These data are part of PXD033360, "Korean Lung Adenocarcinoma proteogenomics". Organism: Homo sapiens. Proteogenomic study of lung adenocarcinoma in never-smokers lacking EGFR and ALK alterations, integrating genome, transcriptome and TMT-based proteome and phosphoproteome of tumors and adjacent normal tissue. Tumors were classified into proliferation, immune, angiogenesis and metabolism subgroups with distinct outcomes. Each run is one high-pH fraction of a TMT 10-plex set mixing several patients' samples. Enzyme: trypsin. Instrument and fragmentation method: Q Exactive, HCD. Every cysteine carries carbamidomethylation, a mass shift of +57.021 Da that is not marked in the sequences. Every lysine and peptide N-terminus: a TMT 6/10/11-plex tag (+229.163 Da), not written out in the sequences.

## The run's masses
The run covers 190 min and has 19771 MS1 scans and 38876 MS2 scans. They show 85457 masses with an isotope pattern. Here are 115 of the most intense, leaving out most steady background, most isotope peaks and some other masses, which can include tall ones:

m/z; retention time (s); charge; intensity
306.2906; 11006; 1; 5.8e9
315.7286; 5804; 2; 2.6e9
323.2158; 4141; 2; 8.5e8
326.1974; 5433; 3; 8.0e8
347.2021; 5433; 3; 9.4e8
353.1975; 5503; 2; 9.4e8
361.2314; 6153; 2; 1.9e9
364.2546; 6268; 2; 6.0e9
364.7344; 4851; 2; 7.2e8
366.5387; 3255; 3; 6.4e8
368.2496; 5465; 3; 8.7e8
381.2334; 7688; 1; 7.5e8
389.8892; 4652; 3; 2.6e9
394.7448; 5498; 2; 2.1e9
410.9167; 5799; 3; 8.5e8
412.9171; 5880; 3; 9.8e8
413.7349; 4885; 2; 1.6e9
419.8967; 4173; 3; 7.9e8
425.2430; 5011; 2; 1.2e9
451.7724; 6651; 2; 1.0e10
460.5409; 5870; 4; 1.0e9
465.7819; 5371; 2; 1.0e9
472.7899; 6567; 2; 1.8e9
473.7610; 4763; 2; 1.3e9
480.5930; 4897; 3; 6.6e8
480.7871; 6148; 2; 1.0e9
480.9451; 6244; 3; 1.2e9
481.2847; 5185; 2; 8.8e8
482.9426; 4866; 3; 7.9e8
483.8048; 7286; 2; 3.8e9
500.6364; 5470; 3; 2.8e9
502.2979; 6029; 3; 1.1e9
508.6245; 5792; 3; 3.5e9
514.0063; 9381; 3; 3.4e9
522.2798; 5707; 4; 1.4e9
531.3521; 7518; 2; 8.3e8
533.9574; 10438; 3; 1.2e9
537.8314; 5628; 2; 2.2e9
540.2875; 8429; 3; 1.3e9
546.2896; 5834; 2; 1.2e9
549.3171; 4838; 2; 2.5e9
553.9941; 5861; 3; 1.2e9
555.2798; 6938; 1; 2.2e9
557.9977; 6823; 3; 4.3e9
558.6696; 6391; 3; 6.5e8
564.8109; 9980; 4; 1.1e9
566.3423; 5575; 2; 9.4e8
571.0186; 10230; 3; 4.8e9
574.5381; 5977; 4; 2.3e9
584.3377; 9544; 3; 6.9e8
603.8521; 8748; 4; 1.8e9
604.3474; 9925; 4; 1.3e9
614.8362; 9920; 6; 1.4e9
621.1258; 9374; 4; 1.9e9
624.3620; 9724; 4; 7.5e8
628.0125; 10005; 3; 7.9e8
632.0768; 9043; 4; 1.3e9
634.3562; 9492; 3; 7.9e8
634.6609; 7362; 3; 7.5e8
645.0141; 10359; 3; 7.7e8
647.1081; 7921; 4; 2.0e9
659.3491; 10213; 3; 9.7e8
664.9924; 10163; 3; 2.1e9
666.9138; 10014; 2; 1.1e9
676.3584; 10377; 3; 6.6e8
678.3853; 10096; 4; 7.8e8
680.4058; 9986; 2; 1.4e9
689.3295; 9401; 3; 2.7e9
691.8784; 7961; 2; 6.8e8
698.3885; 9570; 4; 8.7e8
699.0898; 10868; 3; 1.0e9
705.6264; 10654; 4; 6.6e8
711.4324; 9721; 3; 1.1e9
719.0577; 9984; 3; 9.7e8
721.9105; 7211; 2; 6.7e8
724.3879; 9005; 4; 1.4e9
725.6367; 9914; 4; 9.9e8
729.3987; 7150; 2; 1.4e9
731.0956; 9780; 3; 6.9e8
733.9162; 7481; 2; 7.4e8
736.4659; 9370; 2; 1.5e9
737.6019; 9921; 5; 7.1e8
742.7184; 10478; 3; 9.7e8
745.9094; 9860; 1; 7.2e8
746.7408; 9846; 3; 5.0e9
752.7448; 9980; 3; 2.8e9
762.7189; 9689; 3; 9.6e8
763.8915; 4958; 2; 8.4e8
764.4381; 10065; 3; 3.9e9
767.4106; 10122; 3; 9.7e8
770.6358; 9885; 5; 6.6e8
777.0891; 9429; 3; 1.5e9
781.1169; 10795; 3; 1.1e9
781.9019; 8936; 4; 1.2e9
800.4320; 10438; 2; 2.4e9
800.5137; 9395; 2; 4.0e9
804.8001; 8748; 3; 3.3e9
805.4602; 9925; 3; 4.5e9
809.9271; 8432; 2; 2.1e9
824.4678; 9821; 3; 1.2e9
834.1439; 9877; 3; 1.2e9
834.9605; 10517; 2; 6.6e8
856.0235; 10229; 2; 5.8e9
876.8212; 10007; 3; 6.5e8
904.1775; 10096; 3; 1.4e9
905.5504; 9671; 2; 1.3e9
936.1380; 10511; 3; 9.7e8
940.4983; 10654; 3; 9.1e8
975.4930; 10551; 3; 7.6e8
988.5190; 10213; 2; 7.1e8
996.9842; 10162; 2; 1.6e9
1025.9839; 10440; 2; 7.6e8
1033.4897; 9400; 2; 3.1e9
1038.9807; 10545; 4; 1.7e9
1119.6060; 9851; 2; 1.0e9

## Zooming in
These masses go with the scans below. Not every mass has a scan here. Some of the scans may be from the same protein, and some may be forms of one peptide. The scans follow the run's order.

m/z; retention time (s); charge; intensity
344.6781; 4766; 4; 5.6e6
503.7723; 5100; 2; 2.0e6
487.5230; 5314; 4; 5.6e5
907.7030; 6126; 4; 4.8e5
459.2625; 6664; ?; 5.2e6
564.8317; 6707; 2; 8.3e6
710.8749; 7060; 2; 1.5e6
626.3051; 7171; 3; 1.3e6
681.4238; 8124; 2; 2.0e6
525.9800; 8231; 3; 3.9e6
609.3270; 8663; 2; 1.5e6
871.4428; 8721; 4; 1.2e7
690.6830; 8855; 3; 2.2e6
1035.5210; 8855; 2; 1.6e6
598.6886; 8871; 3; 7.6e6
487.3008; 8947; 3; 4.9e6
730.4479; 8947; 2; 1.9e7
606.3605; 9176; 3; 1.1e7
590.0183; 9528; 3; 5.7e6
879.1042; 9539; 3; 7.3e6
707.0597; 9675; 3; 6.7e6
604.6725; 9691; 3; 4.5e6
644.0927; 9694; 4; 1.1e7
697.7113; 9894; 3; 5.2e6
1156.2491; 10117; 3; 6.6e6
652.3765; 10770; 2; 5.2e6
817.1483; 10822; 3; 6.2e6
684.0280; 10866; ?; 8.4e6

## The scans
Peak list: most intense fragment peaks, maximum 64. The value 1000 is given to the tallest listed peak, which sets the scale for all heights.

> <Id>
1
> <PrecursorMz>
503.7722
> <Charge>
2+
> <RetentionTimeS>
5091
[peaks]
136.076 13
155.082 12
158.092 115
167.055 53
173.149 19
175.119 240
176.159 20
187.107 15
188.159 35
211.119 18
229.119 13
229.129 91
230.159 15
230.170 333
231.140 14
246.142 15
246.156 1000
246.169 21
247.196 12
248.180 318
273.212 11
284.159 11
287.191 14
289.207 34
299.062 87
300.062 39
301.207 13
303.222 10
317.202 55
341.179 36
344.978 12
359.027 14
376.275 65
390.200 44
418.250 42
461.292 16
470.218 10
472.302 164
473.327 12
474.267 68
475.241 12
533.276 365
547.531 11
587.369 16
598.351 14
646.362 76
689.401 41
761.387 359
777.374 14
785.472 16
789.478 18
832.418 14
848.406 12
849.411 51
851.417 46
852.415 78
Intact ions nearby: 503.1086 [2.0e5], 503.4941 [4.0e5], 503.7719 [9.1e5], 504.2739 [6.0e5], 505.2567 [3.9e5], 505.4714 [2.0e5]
Fragment assignments: 175.119 y1+ | 246.156 y2+ | 474.267 y4+ | 317.202 b1+ | 418.250 b2+ | 533.276 b3+ | 646.362 b4+ | 761.387 b5+ | 832.418 b6+ | 158.092 y1-NH3+ | 229.129 y2-NH3+ | 289.207 a1+ | 229.119 int(DL) | 230.170 whole tag
Putative IDs:
- STDLDAR, 0.98

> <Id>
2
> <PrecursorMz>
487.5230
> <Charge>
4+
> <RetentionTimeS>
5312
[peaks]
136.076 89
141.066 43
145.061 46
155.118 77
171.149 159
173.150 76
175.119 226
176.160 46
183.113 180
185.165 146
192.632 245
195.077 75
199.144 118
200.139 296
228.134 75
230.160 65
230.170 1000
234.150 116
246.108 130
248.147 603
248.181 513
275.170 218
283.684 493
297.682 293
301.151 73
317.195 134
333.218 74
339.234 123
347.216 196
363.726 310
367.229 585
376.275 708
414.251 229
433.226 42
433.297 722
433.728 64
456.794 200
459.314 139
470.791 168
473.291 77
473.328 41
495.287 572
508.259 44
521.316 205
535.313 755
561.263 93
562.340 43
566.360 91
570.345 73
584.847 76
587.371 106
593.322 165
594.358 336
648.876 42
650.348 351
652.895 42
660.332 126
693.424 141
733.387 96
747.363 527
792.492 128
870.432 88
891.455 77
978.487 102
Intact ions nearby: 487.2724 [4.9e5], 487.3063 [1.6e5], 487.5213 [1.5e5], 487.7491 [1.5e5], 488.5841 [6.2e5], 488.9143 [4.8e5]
Fragment assignments: 376.275 y1+ | 433.297 y2+ | 593.322 y3+ | 650.348 y4+ | 367.229 b1+ | 495.287 b2+ | 248.147 b2++ | 594.358 b3+ | 297.682 b3++ | 693.424 b4+ | 347.216 b4++ | 792.492 b5+ | 733.387 y5-H2O+ | 891.455 y7-CH4SO+ | 978.487 y8-CH4SO+ | 339.234 a1+ | 566.360 a3+ | 230.170 whole tag
Putative IDs:
- HQVVVISGM(ox)TGCGK, 0.90

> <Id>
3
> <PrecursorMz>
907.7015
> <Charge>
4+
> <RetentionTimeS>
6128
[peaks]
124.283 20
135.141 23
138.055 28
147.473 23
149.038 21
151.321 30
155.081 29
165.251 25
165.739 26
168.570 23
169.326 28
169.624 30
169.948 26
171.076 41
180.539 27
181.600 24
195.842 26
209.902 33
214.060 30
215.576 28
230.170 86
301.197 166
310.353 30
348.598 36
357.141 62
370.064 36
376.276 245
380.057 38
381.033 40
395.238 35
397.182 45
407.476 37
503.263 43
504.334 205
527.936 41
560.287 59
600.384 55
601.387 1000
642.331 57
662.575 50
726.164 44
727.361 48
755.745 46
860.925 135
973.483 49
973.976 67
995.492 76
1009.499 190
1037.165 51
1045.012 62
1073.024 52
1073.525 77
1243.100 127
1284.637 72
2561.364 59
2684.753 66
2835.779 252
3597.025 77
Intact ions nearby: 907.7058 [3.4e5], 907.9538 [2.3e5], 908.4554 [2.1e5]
Fragment assignments: no assignments
Putative IDs: no reliable match

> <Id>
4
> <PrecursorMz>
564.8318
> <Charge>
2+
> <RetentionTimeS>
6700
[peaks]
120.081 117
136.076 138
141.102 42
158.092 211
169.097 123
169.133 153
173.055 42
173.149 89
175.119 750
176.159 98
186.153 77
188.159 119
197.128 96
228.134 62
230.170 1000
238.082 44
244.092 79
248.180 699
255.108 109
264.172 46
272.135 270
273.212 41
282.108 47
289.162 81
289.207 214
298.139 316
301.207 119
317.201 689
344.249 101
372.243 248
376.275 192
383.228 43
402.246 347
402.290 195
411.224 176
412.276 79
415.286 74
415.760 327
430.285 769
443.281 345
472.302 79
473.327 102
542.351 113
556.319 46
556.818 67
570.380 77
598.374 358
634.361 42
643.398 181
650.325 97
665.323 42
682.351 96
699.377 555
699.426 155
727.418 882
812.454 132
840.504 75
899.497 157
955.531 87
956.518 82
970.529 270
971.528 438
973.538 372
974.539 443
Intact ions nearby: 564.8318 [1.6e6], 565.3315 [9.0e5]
Fragment assignments: 175.119 y1+ | 289.162 y2+ | 402.246 y3+ | 699.377 y6+ | 812.454 y7+ | 317.201 b1+ | 430.285 b2+ | 598.374 b4+ | 727.418 b5+ | 840.504 b6+ | 158.092 y1-NH3+ | 272.135 y2-NH3+ | 682.351 y6-NH3+ | 412.276 b2-H2O+ | 289.207 a1+ | 402.290 a2+ | 570.380 a4+ | 699.426 a5+ | 556.319 precursor-NH3++ | 141.102 int(PA-CO) | 169.097 int(PA) | 228.134 int(IN) | 298.139 int(PAE) | 411.224 int(LPAE) | 230.170 whole tag
Putative IDs:
- SLPAEINR, 0.99

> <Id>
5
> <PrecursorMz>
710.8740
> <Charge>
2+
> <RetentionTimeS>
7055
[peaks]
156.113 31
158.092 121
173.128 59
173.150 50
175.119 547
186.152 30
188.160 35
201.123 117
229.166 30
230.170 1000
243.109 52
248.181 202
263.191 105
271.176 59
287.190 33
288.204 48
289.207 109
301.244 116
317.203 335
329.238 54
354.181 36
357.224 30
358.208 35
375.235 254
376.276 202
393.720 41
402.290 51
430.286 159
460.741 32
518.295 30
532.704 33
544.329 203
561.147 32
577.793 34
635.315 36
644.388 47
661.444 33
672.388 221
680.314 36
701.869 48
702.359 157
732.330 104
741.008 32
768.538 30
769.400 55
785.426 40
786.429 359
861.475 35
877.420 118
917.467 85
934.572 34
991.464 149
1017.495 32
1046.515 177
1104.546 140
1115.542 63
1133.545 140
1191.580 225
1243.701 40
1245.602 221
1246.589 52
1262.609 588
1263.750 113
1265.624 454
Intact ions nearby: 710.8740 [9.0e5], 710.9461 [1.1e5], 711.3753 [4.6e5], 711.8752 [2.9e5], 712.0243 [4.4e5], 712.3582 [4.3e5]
Fragment assignments: 175.119 y1+ | 288.204 y2+ | 375.235 y3+ | 635.315 y5+ | 877.420 y7+ | 991.464 y8+ | 1104.546 y9+ | 317.203 b1+ | 430.286 b2+ | 544.329 b3+ | 672.388 b4+ | 786.429 b5+ | 917.467 b6+ | 1046.515 b7+ | 1133.545 b8+ | 158.092 y1-NH3+ | 271.176 y2-NH3+ | 357.224 y3-H2O+ | 358.208 y3-NH3+ | 732.330 y6-NH3+ | 769.400 b5-NH3+ | 1115.542 b8-H2O+ | 289.207 a1+ | 402.290 a2+ | 701.869 precursor-H2O++ | 702.359 precursor-NH3++ | 173.128 int(SL-CO) | 201.123 int(SL) | 243.109 int(NQ) | 230.170 whole tag
Putative IDs:
- SLNQNMESLR, 0.99

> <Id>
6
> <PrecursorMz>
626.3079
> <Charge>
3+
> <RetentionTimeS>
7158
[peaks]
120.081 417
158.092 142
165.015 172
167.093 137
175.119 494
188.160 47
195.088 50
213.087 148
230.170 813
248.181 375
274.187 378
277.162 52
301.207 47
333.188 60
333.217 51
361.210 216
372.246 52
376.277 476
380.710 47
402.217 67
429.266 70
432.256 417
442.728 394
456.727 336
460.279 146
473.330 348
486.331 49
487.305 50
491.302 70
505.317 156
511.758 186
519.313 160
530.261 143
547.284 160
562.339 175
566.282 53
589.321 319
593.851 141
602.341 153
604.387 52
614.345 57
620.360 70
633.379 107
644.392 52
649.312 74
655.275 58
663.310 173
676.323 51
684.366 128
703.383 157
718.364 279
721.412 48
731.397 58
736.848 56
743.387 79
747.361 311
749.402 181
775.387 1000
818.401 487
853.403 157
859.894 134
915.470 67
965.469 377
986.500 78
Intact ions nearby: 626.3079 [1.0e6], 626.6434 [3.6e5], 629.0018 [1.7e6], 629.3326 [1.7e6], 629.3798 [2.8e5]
Fragment assignments: 175.119 y1+ | 333.188 y3+ | 432.256 y4+ | 547.284 y5+ | 676.323 y6+ | 747.361 y7+ | 818.401 y8+ | 965.469 y9+ | 361.210 b1+ | 460.279 b2+ | 589.321 b3+ | 718.364 b4+ | 775.387 b5+ | 456.727 b6++ | 530.261 b7++ | 158.092 y1-NH3+ | 333.217 a1+ | 167.093 int(GH-CO) | 195.088 int(GH) | 120.081 imm. F | 230.170 whole tag
Putative IDs:
- MVEEGHFAAEDVASR, 0.99

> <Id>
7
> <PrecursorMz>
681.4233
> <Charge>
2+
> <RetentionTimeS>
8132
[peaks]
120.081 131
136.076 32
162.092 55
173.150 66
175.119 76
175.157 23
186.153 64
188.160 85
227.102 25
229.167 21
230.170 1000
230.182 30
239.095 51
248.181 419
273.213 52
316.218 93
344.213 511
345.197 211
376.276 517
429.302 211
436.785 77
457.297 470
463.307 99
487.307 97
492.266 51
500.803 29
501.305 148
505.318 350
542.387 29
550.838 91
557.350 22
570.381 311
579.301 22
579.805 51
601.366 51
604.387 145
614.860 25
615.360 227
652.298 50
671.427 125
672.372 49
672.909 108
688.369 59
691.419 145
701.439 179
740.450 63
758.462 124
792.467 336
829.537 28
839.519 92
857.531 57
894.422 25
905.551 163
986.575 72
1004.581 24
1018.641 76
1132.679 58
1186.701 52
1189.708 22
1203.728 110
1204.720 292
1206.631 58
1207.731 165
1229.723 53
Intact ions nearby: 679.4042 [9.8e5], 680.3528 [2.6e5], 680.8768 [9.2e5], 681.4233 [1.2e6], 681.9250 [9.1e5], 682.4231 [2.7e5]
Fragment assignments: 376.276 y1+ | 505.318 y2+ | 604.387 y3+ | 691.419 y4+ | 792.467 y5+ | 905.551 y6+ | 1018.641 y7+ | 344.213 b1+ | 457.297 b2+ | 570.381 b3+ | 671.427 b4+ | 758.462 b5+ | 857.531 b6+ | 986.575 b7+ | 487.307 y2-H2O+ | 501.305 y7-NH3++ | 740.450 b5-H2O+ | 839.519 b6-H2O+ | 316.218 a1+ | 429.302 a2+ | 542.387 a3+ | 829.537 a6+ | 672.909 precursor-NH3++ | 230.170 whole tag
Putative IDs:
- NLITSVEK, 0.99

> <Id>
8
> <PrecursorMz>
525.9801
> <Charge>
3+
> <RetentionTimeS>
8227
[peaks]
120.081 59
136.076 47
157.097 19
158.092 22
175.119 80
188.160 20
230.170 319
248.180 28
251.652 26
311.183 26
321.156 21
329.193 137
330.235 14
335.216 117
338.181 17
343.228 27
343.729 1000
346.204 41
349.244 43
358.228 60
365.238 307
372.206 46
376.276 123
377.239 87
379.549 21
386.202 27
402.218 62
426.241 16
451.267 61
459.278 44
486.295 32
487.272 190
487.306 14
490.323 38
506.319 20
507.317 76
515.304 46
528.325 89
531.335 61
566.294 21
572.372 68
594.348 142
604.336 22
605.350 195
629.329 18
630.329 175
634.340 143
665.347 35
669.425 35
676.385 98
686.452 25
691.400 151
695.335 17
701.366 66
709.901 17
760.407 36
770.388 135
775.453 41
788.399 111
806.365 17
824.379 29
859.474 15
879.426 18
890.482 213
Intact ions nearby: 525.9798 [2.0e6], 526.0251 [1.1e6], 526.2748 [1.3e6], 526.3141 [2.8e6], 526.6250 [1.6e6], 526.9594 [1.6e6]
Fragment assignments: 376.276 y1+ | 686.452 y4+ | 343.729 y4++ | 486.295 y7++ | 377.239 b1+ | 490.323 b2+ | 605.350 b3+ | 676.385 b4+ | 775.453 b5+ | 890.482 b6+ | 572.372 y3-NH3+ | 669.425 y4-NH3+ | 335.216 y4-NH3++ | 349.244 a1+ | 311.183 int(PGR) | 120.081 imm. F | 230.170 whole tag
Putative IDs:
- FLDAVDPGRK, 0.99
Likely also present: GDLDASVPSMK [z=3] - 402.218 b2+ | 507.317 y2+ | 515.304 b3+ | 594.348 y3+ | 630.329 b4+ | 691.400 y4+ | 701.366 b5+ | 788.399 b6+

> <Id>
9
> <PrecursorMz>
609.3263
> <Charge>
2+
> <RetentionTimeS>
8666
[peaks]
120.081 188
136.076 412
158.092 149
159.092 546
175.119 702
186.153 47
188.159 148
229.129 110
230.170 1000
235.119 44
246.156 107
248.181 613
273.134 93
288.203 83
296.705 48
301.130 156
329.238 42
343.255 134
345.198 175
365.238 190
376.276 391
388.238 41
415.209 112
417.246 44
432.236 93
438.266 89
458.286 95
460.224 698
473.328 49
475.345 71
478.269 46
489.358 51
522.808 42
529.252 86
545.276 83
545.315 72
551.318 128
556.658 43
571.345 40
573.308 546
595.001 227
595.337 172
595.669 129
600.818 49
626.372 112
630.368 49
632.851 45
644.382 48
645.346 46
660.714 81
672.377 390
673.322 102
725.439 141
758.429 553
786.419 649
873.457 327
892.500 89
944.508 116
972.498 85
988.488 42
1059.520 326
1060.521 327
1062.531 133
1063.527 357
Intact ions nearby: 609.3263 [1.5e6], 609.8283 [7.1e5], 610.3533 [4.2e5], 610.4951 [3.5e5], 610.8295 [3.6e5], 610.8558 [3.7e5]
Fragment assignments: 175.119 y1+ | 246.156 y2+ | 432.236 y3+ | 645.346 y5+ | 758.429 y6+ | 873.457 y7+ | 345.198 b1+ | 460.224 b2+ | 573.308 b3+ | 672.377 b4+ | 786.419 b5+ | 972.498 b6+ | 158.092 y1-NH3+ | 229.129 y2-NH3+ | 415.209 y3-NH3+ | 529.252 y4-NH3+ | 545.315 a3+ | 644.382 a4+ | 944.508 a6+ | 600.818 precursor-NH3++ | 273.134 int(NW-CO) | 301.130 int(NW) | 159.092 imm. W | 230.170 whole tag
Putative IDs:
- DDLVNWAR, 0.99

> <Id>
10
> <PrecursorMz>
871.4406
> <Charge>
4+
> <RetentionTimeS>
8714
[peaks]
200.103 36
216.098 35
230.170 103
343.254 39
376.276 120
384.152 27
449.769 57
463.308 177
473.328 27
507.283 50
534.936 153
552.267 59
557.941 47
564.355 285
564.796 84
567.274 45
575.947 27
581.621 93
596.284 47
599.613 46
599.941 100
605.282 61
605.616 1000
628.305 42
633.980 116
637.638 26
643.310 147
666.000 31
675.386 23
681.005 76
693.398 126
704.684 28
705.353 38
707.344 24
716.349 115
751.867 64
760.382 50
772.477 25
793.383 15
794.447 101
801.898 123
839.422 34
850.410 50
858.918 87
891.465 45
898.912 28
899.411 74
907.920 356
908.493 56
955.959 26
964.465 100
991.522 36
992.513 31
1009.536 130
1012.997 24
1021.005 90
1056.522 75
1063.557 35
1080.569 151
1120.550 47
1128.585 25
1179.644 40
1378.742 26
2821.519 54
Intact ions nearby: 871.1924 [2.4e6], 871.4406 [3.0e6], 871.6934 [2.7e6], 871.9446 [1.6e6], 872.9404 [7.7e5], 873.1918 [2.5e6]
Fragment assignments: 376.276 y1+ | 463.308 y2+ | 564.355 y3+ | 693.398 y4+ | 794.447 y5+ | 908.493 y6+ | 1009.536 y7+ | 1080.569 y8+ | 1179.644 y9+ | 1378.742 y11+ | 343.254 b1+ | 449.769 b6++ | 507.283 b7++ | 1128.585 b8+ | 564.796 b8++ | 716.349 b11++ | 751.867 b12++ | 675.386 y4-H2O+ | 891.465 y6-NH3+ | 991.522 y7-H2O+ | 992.513 y7-NH3+ | 643.310 b10-NH3++ | 707.344 b11-H2O++ | 230.170 whole tag
Putative IDs:
- ILGRNDDDSSEAM(ox)NDILAQVATNTETSK, 0.99

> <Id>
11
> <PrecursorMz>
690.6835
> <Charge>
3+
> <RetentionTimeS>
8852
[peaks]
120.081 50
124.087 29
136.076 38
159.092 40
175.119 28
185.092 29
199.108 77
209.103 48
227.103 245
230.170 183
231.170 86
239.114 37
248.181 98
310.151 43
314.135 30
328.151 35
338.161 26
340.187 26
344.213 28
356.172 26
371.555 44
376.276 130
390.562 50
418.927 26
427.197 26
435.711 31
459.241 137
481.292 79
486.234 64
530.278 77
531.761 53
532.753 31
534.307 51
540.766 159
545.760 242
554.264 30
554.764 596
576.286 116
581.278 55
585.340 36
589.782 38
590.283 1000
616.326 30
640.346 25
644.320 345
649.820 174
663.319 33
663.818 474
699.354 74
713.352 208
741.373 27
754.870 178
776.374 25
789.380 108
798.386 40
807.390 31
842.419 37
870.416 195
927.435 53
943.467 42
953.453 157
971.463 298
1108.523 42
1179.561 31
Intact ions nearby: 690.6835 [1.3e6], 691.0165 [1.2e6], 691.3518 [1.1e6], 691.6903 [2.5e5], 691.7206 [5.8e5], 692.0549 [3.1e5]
Fragment assignments: 231.170 y2+ | 344.213 b1+ | 459.241 b2+ | 530.278 b3+ | 644.320 b4+ | 741.373 b5+ | 870.416 b6+ | 971.463 b7+ | 1108.523 b8+ | 554.764 b8++ | 1179.561 b9+ | 590.283 b9++ | 663.818 b10++ | 713.352 b11++ | 807.390 b13++ | 953.453 b7-H2O+ | 545.760 b8-H2O++ | 581.278 b9-H2O++ | 754.870 b12-H2O++ | 798.386 b13-H2O++ | 616.326 a4+ | 842.419 a6+ | 943.467 a7+ | 185.092 int(SP) | 199.108 int(PE-CO) | 209.103 int(HA) | 227.103 int(PE) | 239.114 int(TH) | 310.151 int(THA) | 314.135 int(SPE) | 328.151 int(PET) | 340.187 int(PEI) | 356.172 int(HAF) | 120.081 imm. F | 230.170 whole tag
Putative IDs:
- NDANPETHAFVTSPEIV, 0.99

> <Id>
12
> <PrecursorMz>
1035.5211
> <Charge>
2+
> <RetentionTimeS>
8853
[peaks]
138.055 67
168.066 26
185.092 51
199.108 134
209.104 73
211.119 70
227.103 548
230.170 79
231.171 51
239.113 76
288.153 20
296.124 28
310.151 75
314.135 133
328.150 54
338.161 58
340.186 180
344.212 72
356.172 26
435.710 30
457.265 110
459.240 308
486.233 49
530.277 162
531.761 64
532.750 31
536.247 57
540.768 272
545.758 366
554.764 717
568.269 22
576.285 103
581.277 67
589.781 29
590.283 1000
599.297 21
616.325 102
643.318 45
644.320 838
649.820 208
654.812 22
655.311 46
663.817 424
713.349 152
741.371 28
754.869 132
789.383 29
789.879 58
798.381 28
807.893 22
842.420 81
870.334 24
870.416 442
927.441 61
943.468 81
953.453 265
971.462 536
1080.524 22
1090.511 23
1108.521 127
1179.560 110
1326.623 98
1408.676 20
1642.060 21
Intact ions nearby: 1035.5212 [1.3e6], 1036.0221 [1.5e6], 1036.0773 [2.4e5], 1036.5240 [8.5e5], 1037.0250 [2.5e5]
Same neutral mass as scan 11, at another charge and at about the same time. Recurring here: scan 11's b7+, b8+, b8++, b9+, b9++, b10++, b11++ and y2+.
Fragment assignments: 231.171 y2+ | 457.265 y4+ | 344.212 b1+ | 459.240 b2+ | 530.277 b3+ | 644.320 b4+ | 741.371 b5+ | 870.416 b6+ | 971.462 b7+ | 1108.521 b8+ | 554.764 b8++ | 1179.560 b9+ | 590.283 b9++ | 1326.623 b10+ | 663.817 b10++ | 713.349 b11++ | 953.453 b7-H2O+ | 1090.511 b8-H2O+ | 545.758 b8-H2O++ | 581.277 b9-H2O++ | 654.812 b10-H2O++ | 1408.676 b11-NH3+ | 754.869 b12-H2O++ | 798.381 b13-H2O++ | 616.325 a4+ | 842.420 a6+ | 943.468 a7+ | 1080.524 a8+ | 185.092 int(SP) | 199.108 int(PE-CO) | 209.104 int(HA) | 211.119 int(TH-CO) | 227.103 int(PE) | 239.113 int(TH) | 288.153 int(VTS) | 296.124 int(SPE-H2O) | 310.151 int(THA) | 314.135 int(SPE) | 328.150 int(PET) | 340.186 int(PEI) | 356.172 int(HAF) | 536.247 int(PETHA) | 230.170 whole tag
Putative IDs:
- NDANPETHAFVTSPEIV, 0.99

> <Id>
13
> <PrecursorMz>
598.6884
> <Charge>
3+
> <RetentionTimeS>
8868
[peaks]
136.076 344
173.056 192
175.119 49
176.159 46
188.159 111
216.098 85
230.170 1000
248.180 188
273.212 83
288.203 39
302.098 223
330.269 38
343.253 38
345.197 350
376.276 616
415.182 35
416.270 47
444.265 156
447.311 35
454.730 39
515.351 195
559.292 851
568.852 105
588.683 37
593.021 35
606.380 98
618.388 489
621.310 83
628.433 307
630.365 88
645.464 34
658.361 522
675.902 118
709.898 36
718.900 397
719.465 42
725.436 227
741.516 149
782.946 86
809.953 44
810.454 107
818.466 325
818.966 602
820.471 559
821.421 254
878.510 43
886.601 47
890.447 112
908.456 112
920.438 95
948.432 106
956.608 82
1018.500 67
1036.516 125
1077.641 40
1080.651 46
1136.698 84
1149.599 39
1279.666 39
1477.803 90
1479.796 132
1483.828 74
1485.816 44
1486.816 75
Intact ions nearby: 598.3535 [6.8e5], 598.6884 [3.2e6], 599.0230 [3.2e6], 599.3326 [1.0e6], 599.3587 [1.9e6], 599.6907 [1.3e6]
Fragment assignments: 376.276 y1+ | 645.464 y3+ | 886.601 y5+ | 1136.698 y7+ | 568.852 y7++ | 618.388 y8++ | 675.902 y9++ | 725.436 y10++ | 345.197 b1+ | 444.265 b2+ | 559.292 b3+ | 658.361 b4+ | 821.421 b5+ | 908.456 b6+ | 1036.516 b7+ | 1149.599 b8+ | 709.898 b10++ | 515.351 y2-NH3+ | 628.433 y3-NH3+ | 741.516 y4-NH3+ | 956.608 y6-NH3+ | 890.447 b6-H2O+ | 1018.500 b7-H2O+ | 416.270 a2+ | 630.365 a4+ | 216.098 int(SQ) | 136.076 imm. Y | 230.170 whole tag
Putative IDs:
- DVDVYSQILRK, 0.99

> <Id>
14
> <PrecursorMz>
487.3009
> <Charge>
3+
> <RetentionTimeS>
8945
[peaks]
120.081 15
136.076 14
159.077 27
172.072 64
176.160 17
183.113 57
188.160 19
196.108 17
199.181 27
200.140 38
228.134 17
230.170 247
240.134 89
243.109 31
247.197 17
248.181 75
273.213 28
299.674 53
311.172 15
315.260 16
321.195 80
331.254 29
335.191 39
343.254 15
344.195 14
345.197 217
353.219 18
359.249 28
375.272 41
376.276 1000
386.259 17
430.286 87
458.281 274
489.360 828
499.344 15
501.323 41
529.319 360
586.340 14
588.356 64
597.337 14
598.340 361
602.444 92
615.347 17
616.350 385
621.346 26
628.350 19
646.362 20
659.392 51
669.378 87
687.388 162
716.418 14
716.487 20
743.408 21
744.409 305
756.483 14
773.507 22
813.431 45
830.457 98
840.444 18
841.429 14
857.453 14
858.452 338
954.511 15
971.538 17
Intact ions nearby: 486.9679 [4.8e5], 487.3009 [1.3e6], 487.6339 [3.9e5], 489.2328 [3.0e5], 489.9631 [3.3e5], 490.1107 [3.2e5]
Fragment assignments: 376.276 y1+ | 489.360 y2+ | 602.444 y3+ | 716.487 y4+ | 773.507 y5+ | 345.197 b1+ | 458.281 b2+ | 529.319 b3+ | 616.350 b4+ | 687.388 b5+ | 744.409 b6+ | 858.452 b7+ | 971.538 b8+ | 359.249 y1-NH3+ | 756.483 y5-NH3+ | 598.340 b4-H2O+ | 669.378 b5-H2O+ | 840.444 b7-H2O+ | 841.429 b7-NH3+ | 954.511 b8-NH3+ | 430.286 a2+ | 501.323 a3+ | 588.356 a4+ | 659.392 a5+ | 716.418 a6+ | 830.457 a7+ | 159.077 int(AS) | 172.072 int(GN) | 200.140 int(NL-CO) | 228.134 int(NL) | 243.109 int(AGN) | 230.170 whole tag
Putative IDs:
- DLASAGNLLK, 0.99

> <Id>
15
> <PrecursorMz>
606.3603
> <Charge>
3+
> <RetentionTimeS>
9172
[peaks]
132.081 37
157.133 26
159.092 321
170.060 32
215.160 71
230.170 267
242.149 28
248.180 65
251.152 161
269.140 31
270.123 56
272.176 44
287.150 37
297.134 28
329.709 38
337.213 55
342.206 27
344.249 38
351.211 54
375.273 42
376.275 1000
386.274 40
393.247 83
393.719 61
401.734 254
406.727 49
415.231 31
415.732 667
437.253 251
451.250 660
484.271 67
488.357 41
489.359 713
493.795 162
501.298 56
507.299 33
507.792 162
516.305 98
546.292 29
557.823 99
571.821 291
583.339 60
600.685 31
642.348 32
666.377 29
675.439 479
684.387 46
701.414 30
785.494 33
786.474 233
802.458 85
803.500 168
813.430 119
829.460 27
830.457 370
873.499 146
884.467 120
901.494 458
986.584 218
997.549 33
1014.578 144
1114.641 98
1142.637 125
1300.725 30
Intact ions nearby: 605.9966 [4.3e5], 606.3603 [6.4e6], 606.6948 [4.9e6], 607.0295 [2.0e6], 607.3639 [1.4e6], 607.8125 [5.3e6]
Fragment assignments: 376.275 y1+ | 489.359 y2+ | 675.439 y3+ | 803.500 y4+ | 386.274 b1+ | 501.298 b2+ | 251.152 b2++ | 701.414 b4+ | 351.211 b4++ | 830.457 b5+ | 415.732 b5++ | 901.494 b6+ | 451.250 b6++ | 1014.578 b7+ | 507.792 b7++ | 1142.637 b8+ | 571.821 b8++ | 329.709 y3-NH3++ | 786.474 y4-NH3+ | 484.271 b2-NH3+ | 242.149 b2-H2O++ | 583.339 b3-NH3+ | 684.387 b4-NH3+ | 342.206 b4-H2O++ | 813.430 b5-NH3+ | 406.727 b5-H2O++ | 884.467 b6-NH3+ | 997.549 b7-NH3+ | 802.458 a5+ | 873.499 a6+ | 986.584 a7+ | 1114.641 a8+ | 600.685 precursor-NH3+++ | 159.092 imm. W | 230.170 whole tag
Putative IDs:
- RDVTEAIQWIK, 0.99

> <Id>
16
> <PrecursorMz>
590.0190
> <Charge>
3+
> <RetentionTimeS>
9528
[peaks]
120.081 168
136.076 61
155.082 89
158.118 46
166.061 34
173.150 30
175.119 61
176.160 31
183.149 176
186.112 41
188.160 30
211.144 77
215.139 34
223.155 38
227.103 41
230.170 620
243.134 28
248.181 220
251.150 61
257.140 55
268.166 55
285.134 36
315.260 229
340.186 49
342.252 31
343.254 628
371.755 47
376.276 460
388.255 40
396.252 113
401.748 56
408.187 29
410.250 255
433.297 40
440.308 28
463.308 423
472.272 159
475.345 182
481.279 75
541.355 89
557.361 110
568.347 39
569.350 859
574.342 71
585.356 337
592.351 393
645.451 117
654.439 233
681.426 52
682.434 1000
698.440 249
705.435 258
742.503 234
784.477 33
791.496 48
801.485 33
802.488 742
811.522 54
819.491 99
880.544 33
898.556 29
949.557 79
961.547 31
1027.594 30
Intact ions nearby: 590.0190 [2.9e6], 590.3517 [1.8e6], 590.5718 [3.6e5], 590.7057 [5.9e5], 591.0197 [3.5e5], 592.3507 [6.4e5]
Fragment assignments: 376.276 y1+ | 463.308 y2+ | 592.351 y3+ | 705.435 y4+ | 802.488 y5+ | 401.748 y5++ | 949.557 y6+ | 343.254 b1+ | 440.308 b2+ | 569.350 b3+ | 682.434 b4+ | 819.491 b5+ | 410.250 b5++ | 223.155 y2-H2O++ | 574.342 y3-H2O+ | 784.477 y5-H2O+ | 801.485 b5-H2O+ | 315.260 a1+ | 541.355 a3+ | 654.439 a4+ | 791.496 a5+ | 183.149 int(PL-CO) | 211.144 int(PL) | 215.139 int(EI-CO) | 227.103 int(PE) | 243.134 int(EI) | 251.150 int(IH) | 257.140 int(HF-CO) | 285.134 int(HF) | 340.186 int(PEI) | 120.081 imm. F | 230.170 whole tag
Putative IDs:
- IPEIHFPLESK, 0.99

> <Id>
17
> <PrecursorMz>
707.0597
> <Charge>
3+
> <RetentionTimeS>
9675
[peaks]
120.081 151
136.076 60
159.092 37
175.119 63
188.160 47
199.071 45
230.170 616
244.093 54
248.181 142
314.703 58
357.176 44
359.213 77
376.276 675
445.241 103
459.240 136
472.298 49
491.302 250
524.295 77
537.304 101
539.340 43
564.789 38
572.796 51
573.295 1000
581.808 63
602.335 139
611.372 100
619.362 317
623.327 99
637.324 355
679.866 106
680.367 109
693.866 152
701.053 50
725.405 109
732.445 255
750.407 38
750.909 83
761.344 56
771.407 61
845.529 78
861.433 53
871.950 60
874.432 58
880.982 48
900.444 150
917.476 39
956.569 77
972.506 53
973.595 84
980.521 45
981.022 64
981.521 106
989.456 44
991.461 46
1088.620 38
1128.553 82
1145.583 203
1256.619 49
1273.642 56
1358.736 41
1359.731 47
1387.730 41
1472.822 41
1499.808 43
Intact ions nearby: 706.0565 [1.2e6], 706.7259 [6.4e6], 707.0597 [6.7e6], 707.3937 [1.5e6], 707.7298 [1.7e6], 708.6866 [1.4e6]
Fragment assignments: 376.276 y1+ | 491.302 y2+ | 619.362 y3+ | 732.445 y4+ | 845.529 y5+ | 973.595 y6+ | 1088.620 y7+ | 359.213 b1+ | 472.298 b2+ | 314.703 b3++ | 917.476 b5+ | 459.240 b5++ | 1145.583 b7+ | 573.295 b7++ | 1273.642 b8+ | 637.324 b8++ | 693.866 b9++ | 1499.808 b10+ | 750.407 b10++ | 871.950 b12++ | 602.335 y3-NH3+ | 956.569 y6-NH3+ | 611.372 b3-NH3+ | 771.407 b4-NH3+ | 900.444 b5-NH3+ | 1128.553 b7-NH3+ | 1256.619 b8-NH3+ | 701.053 precursor-NH3+++ | 244.093 int(DQ) | 357.176 int(LDQ) | 230.170 whole tag | 750.909 b10++ M+1
Putative IDs:
- ELRCELDQLLQDK at M+1, 0.99

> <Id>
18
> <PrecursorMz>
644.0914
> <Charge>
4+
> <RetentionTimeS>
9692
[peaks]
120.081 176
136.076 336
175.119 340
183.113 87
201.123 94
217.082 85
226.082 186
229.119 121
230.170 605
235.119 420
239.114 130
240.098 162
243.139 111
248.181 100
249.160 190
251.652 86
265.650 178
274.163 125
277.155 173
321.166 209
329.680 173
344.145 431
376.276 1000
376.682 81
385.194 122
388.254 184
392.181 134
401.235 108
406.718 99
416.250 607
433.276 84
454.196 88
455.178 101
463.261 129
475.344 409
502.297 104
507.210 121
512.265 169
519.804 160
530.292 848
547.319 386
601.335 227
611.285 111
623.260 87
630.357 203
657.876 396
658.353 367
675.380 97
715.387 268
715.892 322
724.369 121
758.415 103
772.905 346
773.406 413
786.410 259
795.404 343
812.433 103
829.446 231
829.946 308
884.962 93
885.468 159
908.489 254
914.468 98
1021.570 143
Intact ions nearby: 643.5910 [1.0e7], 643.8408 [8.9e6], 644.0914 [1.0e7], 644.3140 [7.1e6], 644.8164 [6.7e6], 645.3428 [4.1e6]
Fragment assignments: 175.119 y1+ | 812.433 y6+ | 406.718 y6++ | 463.261 y7++ | 519.804 y8++ | 601.335 y9++ | 657.876 y10++ | 715.387 y11++ | 772.905 y12++ | 829.446 y13++ | 416.250 b1+ | 530.292 b2+ | 658.353 b3+ | 786.410 b4+ | 914.468 b5+ | 611.285 y4-NH3+ | 724.369 y5-NH3+ | 795.404 y6-NH3+ | 908.489 y7-NH3+ | 1021.570 y8-NH3+ | 884.962 y14-NH3++ | 388.254 a1+ | 502.297 a2+ | 630.357 a3+ | 758.415 a4+ | 201.123 int(LD-CO) | 229.119 int(LD) | 249.160 int(LY-CO) | 277.155 int(LY) | 344.145 int(LDD) | 392.181 int(DLY) | 454.196 int(CHR) | 507.210 int(DDLY) | 136.076 imm. Y | 230.170 whole tag | 715.892 y11++ M+1 | 773.406 y12++ M+1 | 829.946 y13++ M+1 | 885.468 y14-NH3++ M+1
Putative IDs:
- WNQQQLDDLYLIAICHRR at M+2, 0.99

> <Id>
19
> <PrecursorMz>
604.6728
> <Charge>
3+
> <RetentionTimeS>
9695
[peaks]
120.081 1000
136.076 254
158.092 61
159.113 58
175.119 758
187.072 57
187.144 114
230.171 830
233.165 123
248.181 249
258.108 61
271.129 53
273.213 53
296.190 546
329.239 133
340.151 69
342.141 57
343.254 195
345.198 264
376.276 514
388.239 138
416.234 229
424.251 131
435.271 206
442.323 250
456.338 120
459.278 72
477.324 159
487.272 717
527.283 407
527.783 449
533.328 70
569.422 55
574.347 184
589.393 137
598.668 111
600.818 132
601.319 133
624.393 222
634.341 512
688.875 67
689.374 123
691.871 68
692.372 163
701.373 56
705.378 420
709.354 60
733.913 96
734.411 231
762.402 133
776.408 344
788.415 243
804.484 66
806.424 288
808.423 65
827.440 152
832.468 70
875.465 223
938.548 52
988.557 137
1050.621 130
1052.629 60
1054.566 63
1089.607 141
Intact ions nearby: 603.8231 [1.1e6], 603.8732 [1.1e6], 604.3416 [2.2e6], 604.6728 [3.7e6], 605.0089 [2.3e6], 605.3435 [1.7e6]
Fragment assignments: 175.119 y1+ | 435.271 y3+ | 296.190 y4++ | 733.913 y13++ | 345.198 b1+ | 416.234 b2+ | 487.272 b3+ | 634.341 b4+ | 705.378 b5+ | 806.424 b6+ | 688.875 b11++ | 762.402 b12++ | 158.092 y1-NH3+ | 574.347 y4-NH3+ | 689.374 y5-NH3+ | 776.408 y6-NH3+ | 988.557 y8-NH3+ | 1089.607 y9-NH3+ | 788.415 b6-H2O+ | 388.239 a2+ | 459.278 a3+ | 598.668 precursor-NH3+++ | 120.081 imm. F | 230.171 whole tag | 734.411 y13++ M+1
Putative IDs:
- DAAFATLVSDRFLR at M+1, 0.99

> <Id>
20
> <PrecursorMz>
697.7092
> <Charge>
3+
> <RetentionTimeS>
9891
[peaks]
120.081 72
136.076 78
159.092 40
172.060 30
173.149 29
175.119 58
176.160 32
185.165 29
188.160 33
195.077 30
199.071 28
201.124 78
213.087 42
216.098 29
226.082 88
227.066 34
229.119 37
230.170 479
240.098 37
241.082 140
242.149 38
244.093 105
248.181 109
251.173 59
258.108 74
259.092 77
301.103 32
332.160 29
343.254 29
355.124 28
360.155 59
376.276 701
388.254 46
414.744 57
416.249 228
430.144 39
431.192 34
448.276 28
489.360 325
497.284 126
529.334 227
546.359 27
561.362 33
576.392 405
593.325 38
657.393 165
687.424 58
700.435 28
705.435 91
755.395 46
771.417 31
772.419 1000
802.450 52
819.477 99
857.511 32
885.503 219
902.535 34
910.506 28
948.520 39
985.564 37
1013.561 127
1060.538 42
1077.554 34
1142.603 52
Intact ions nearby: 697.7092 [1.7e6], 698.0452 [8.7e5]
Fragment assignments: 376.276 y1+ | 489.360 y2+ | 576.392 y3+ | 705.435 y4+ | 819.477 y5+ | 948.520 y6+ | 1077.554 y7+ | 416.249 b1+ | 529.334 b2+ | 657.393 b3+ | 772.419 b4+ | 885.503 b5+ | 1013.561 b6+ | 1142.603 b7+ | 687.424 y4-H2O+ | 802.450 y5-NH3+ | 1060.538 y7-NH3+ | 755.395 b4-NH3+ | 388.254 a1+ | 857.511 a5+ | 985.564 a6+ | 201.124 int(SL) | 216.098 int(QD-CO) | 229.119 int(DL) | 240.098 int(QE-H2O) | 241.082 int(EE-H2O) | 242.149 int(LQ) | 244.093 int(QD) | 258.108 int(QE) | 259.092 int(EE) | 159.092 imm. W | 230.170 whole tag
Putative IDs:
- WLQDLQEENESLK at M+1, 0.90

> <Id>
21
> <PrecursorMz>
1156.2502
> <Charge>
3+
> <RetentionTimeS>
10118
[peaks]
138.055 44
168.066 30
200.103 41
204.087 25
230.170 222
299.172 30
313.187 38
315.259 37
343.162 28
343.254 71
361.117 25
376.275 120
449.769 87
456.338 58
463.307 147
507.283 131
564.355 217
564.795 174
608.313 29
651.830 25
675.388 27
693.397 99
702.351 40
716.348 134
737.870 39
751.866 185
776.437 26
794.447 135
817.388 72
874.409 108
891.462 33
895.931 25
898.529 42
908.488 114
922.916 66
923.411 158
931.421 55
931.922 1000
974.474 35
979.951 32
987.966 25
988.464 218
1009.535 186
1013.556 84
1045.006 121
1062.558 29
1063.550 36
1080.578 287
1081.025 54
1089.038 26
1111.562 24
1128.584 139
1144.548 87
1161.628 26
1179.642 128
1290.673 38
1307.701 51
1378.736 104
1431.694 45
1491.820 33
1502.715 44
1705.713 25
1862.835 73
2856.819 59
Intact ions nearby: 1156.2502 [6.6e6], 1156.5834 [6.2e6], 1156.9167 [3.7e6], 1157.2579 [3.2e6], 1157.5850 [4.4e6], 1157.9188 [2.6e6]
Against scan 10, the neutral mass is about 16.00 Da lighter. Recurring here: scan 10's y3+, y4+, y5+, y6+, y7+, y8+, y9+ and y11+.
Fragment assignments: 376.275 y1+ | 463.307 y2+ | 564.355 y3+ | 693.397 y4+ | 794.447 y5+ | 908.488 y6+ | 1009.535 y7+ | 1080.578 y8+ | 1179.642 y9+ | 1307.701 y10+ | 1378.736 y11+ | 1491.820 y12+ | 343.254 b1+ | 456.338 b2+ | 898.529 b6+ | 449.769 b6++ | 1013.556 b7+ | 507.283 b7++ | 1128.584 b8+ | 564.795 b8++ | 608.313 b9++ | 651.830 b10++ | 1431.694 b11+ | 716.348 b11++ | 1502.715 b12+ | 751.866 b12++ | 817.388 b13++ | 874.409 b14++ | 1862.835 b15+ | 931.922 b15++ | 988.464 b16++ | 1045.006 b17++ | 1144.548 b19++ | 675.388 y4-H2O+ | 776.437 y5-H2O+ | 891.462 y6-NH3+ | 1062.558 y8-H2O+ | 1063.550 y8-NH3+ | 1161.628 y9-H2O+ | 1290.673 y10-NH3+ | 1111.562 b8-NH3+ | 922.916 b15-H2O++ | 923.411 b15-NH3++ | 979.951 b16-NH3++ | 315.259 a1+ | 200.103 int(AQ) | 299.172 int(AQV) | 313.187 int(LAQ) | 343.162 int(NDI) | 361.117 int(MND) | 230.170 whole tag
Putative IDs:
- ILGRNDDDSSEAMNDILAQVATNTETSK, 0.99

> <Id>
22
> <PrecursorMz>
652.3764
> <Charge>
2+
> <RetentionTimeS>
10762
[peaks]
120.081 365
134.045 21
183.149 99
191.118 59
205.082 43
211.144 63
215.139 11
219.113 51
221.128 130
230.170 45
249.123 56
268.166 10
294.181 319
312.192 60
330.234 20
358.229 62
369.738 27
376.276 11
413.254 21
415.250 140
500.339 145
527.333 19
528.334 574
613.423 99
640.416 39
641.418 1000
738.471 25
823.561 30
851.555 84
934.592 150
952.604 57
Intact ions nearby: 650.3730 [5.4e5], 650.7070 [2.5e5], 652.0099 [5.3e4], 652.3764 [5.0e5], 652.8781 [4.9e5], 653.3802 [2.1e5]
Fragment assignments: 134.045 y1+ | 205.082 y2+ | 358.229 b1+ | 415.250 b2+ | 528.334 b3+ | 641.418 b4+ | 738.471 b5+ | 851.555 b6+ | 952.604 b7+ | 934.592 b7-H2O+ | 330.234 a1+ | 500.339 a3+ | 613.423 a4+ | 823.561 a6+ | 183.149 int(LP-CO) | 191.118 int(FA-CO) | 211.144 int(LP) | 215.139 int(LT) | 219.113 int(FA) | 221.128 int(TF-CO) | 249.123 int(TF) | 294.181 int(PLT-H2O) | 312.192 int(PLT) | 120.081 imm. F | 230.170 whole tag
Putative IDs:
- QGLLPLTFAD, 0.99

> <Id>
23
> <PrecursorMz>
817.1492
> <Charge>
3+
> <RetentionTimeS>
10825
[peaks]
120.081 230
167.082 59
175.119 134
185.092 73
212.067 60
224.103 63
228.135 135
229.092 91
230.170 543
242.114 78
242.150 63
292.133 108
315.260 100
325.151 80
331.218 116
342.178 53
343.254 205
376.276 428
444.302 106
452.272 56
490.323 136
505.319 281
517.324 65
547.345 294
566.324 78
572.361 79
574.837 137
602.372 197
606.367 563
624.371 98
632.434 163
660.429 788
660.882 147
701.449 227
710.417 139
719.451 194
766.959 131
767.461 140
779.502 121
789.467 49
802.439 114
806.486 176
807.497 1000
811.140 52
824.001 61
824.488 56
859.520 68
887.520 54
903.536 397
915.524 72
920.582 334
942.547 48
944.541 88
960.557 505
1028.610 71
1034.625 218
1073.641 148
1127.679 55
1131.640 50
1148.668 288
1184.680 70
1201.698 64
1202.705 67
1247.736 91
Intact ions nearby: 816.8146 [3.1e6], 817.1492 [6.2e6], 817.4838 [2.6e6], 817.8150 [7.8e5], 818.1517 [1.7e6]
Fragment assignments: 376.276 y1+ | 505.319 y2+ | 606.367 y3+ | 719.451 y4+ | 806.486 y5+ | 903.536 y6+ | 452.272 y6++ | 960.557 y7+ | 1073.641 y8+ | 1201.698 y9+ | 343.254 b1+ | 490.323 b2+ | 547.345 b3+ | 660.429 b4+ | 807.497 b5+ | 920.582 b6+ | 1034.625 b7+ | 1148.668 b8+ | 1247.736 b9+ | 942.547 y7-H2O+ | 1184.680 y9-NH3+ | 1131.640 b8-NH3+ | 315.260 a1+ | 632.434 a4+ | 779.502 a5+ | 811.140 precursor-NH3+++ | 167.082 int(PS-H2O) | 185.092 int(PS) | 224.103 int(GPS-H2O) | 228.135 int(LN) | 229.092 int(NN) | 242.114 int(GPS) | 242.150 int(QL) | 342.178 int(LNN) | 120.081 imm. F | 230.170 whole tag | 1202.705 y9+ M+1
Putative IDs:
- LFGLFLNNVQLGPSLTEK at M+1, 0.99

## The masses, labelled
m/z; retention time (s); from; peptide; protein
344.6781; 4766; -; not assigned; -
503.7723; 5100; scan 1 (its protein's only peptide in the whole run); STDLDAR; NOTCH3 (rests on one peptide)
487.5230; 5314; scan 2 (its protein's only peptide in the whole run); HQVVVISGM(ox)TGCGK; DHX57 (rests on one peptide)
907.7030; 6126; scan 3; not assigned; -
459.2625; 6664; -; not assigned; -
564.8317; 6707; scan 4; SLPAEINR; LRRC40
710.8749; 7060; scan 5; SLNQNMESLR; SPTA1
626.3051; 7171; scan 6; MVEEGHFAAEDVASR; SPTA1
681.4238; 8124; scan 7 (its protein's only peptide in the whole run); NLITSVEK; TLR3 (rests on one peptide)
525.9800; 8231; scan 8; FLDAVDPGRK; SPTA1
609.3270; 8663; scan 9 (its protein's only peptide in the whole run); DDLVNWAR; NDUFS7 (rests on one peptide)
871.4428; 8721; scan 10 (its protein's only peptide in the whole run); ILGRNDDDSSEAM(ox)NDILAQVATNTETSK; AP1G1 (rests on one peptide)
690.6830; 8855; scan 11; NDANPETHAFVTSPEIV; ACO2
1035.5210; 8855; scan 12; NDANPETHAFVTSPEIV; ACO2
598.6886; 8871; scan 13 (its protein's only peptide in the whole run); DVDVYSQILRK; NUP85 (rests on one peptide)
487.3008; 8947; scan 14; DLASAGNLLK; SPTA1
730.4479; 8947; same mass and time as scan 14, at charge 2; DLASAGNLLK; SPTA1
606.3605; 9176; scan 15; RDVTEAIQWIK; SPTA1
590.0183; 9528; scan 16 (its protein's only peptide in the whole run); IPEIHFPLESK; DENND3 (rests on one peptide)
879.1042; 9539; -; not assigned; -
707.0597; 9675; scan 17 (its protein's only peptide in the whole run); ELRCELDQLLQDK at M+1; DHX57 (rests on one peptide)
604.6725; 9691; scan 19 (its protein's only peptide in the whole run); DAAFATLVSDRFLR at M+1; NUP85 (rests on one peptide)
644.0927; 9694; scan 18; WNQQQLDDLYLIAICHRR at M+2; DCPS
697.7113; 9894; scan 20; WLQDLQEENESLK at M+1; KTN1
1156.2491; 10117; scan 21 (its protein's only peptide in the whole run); ILGRNDDDSSEAMNDILAQVATNTETSK; AP1G1 (rests on one peptide)
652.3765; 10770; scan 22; QGLLPLTFAD; ACO2
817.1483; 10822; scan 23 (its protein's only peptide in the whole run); LFGLFLNNVQLGPSLTEK at M+1; TLR3 (rests on one peptide)
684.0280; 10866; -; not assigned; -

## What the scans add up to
- Scans 2 and 17: 2 peptides of Putative ATP-dependent RNA helicase DHX57 (DHX57, Q6P158). These scans cover residues 560-573 and 1346-1358 of its 1386 residues.
- Scans 5, 6, 8, 14 and 15: 5 peptides of Spectrin alpha chain, erythrocytic 1 (SPTA1, P02549). These scans cover residues 271-281, 859-873, 876-885, 1638-1647 and 2322-2331 of its 2419 residues.
- Scans 7 and 23: 2 peptides of Toll-like receptor 3 (TLR3, O15455). These scans cover residues 223-240 and 620-627 of its 904 residues.
- Scans 11, 12 and 22: 2 peptides of Aconitate hydratase, mitochondrial (ACO2, Q99798). These scans cover residues 480-496 and 702-711 of its 780 residues.
- Scans 13 and 19: 2 peptides of Nuclear pore complex protein Nup85 (NUP85, Q9BW27). These scans cover residues 60-70 and 495-508 of its 656 residues.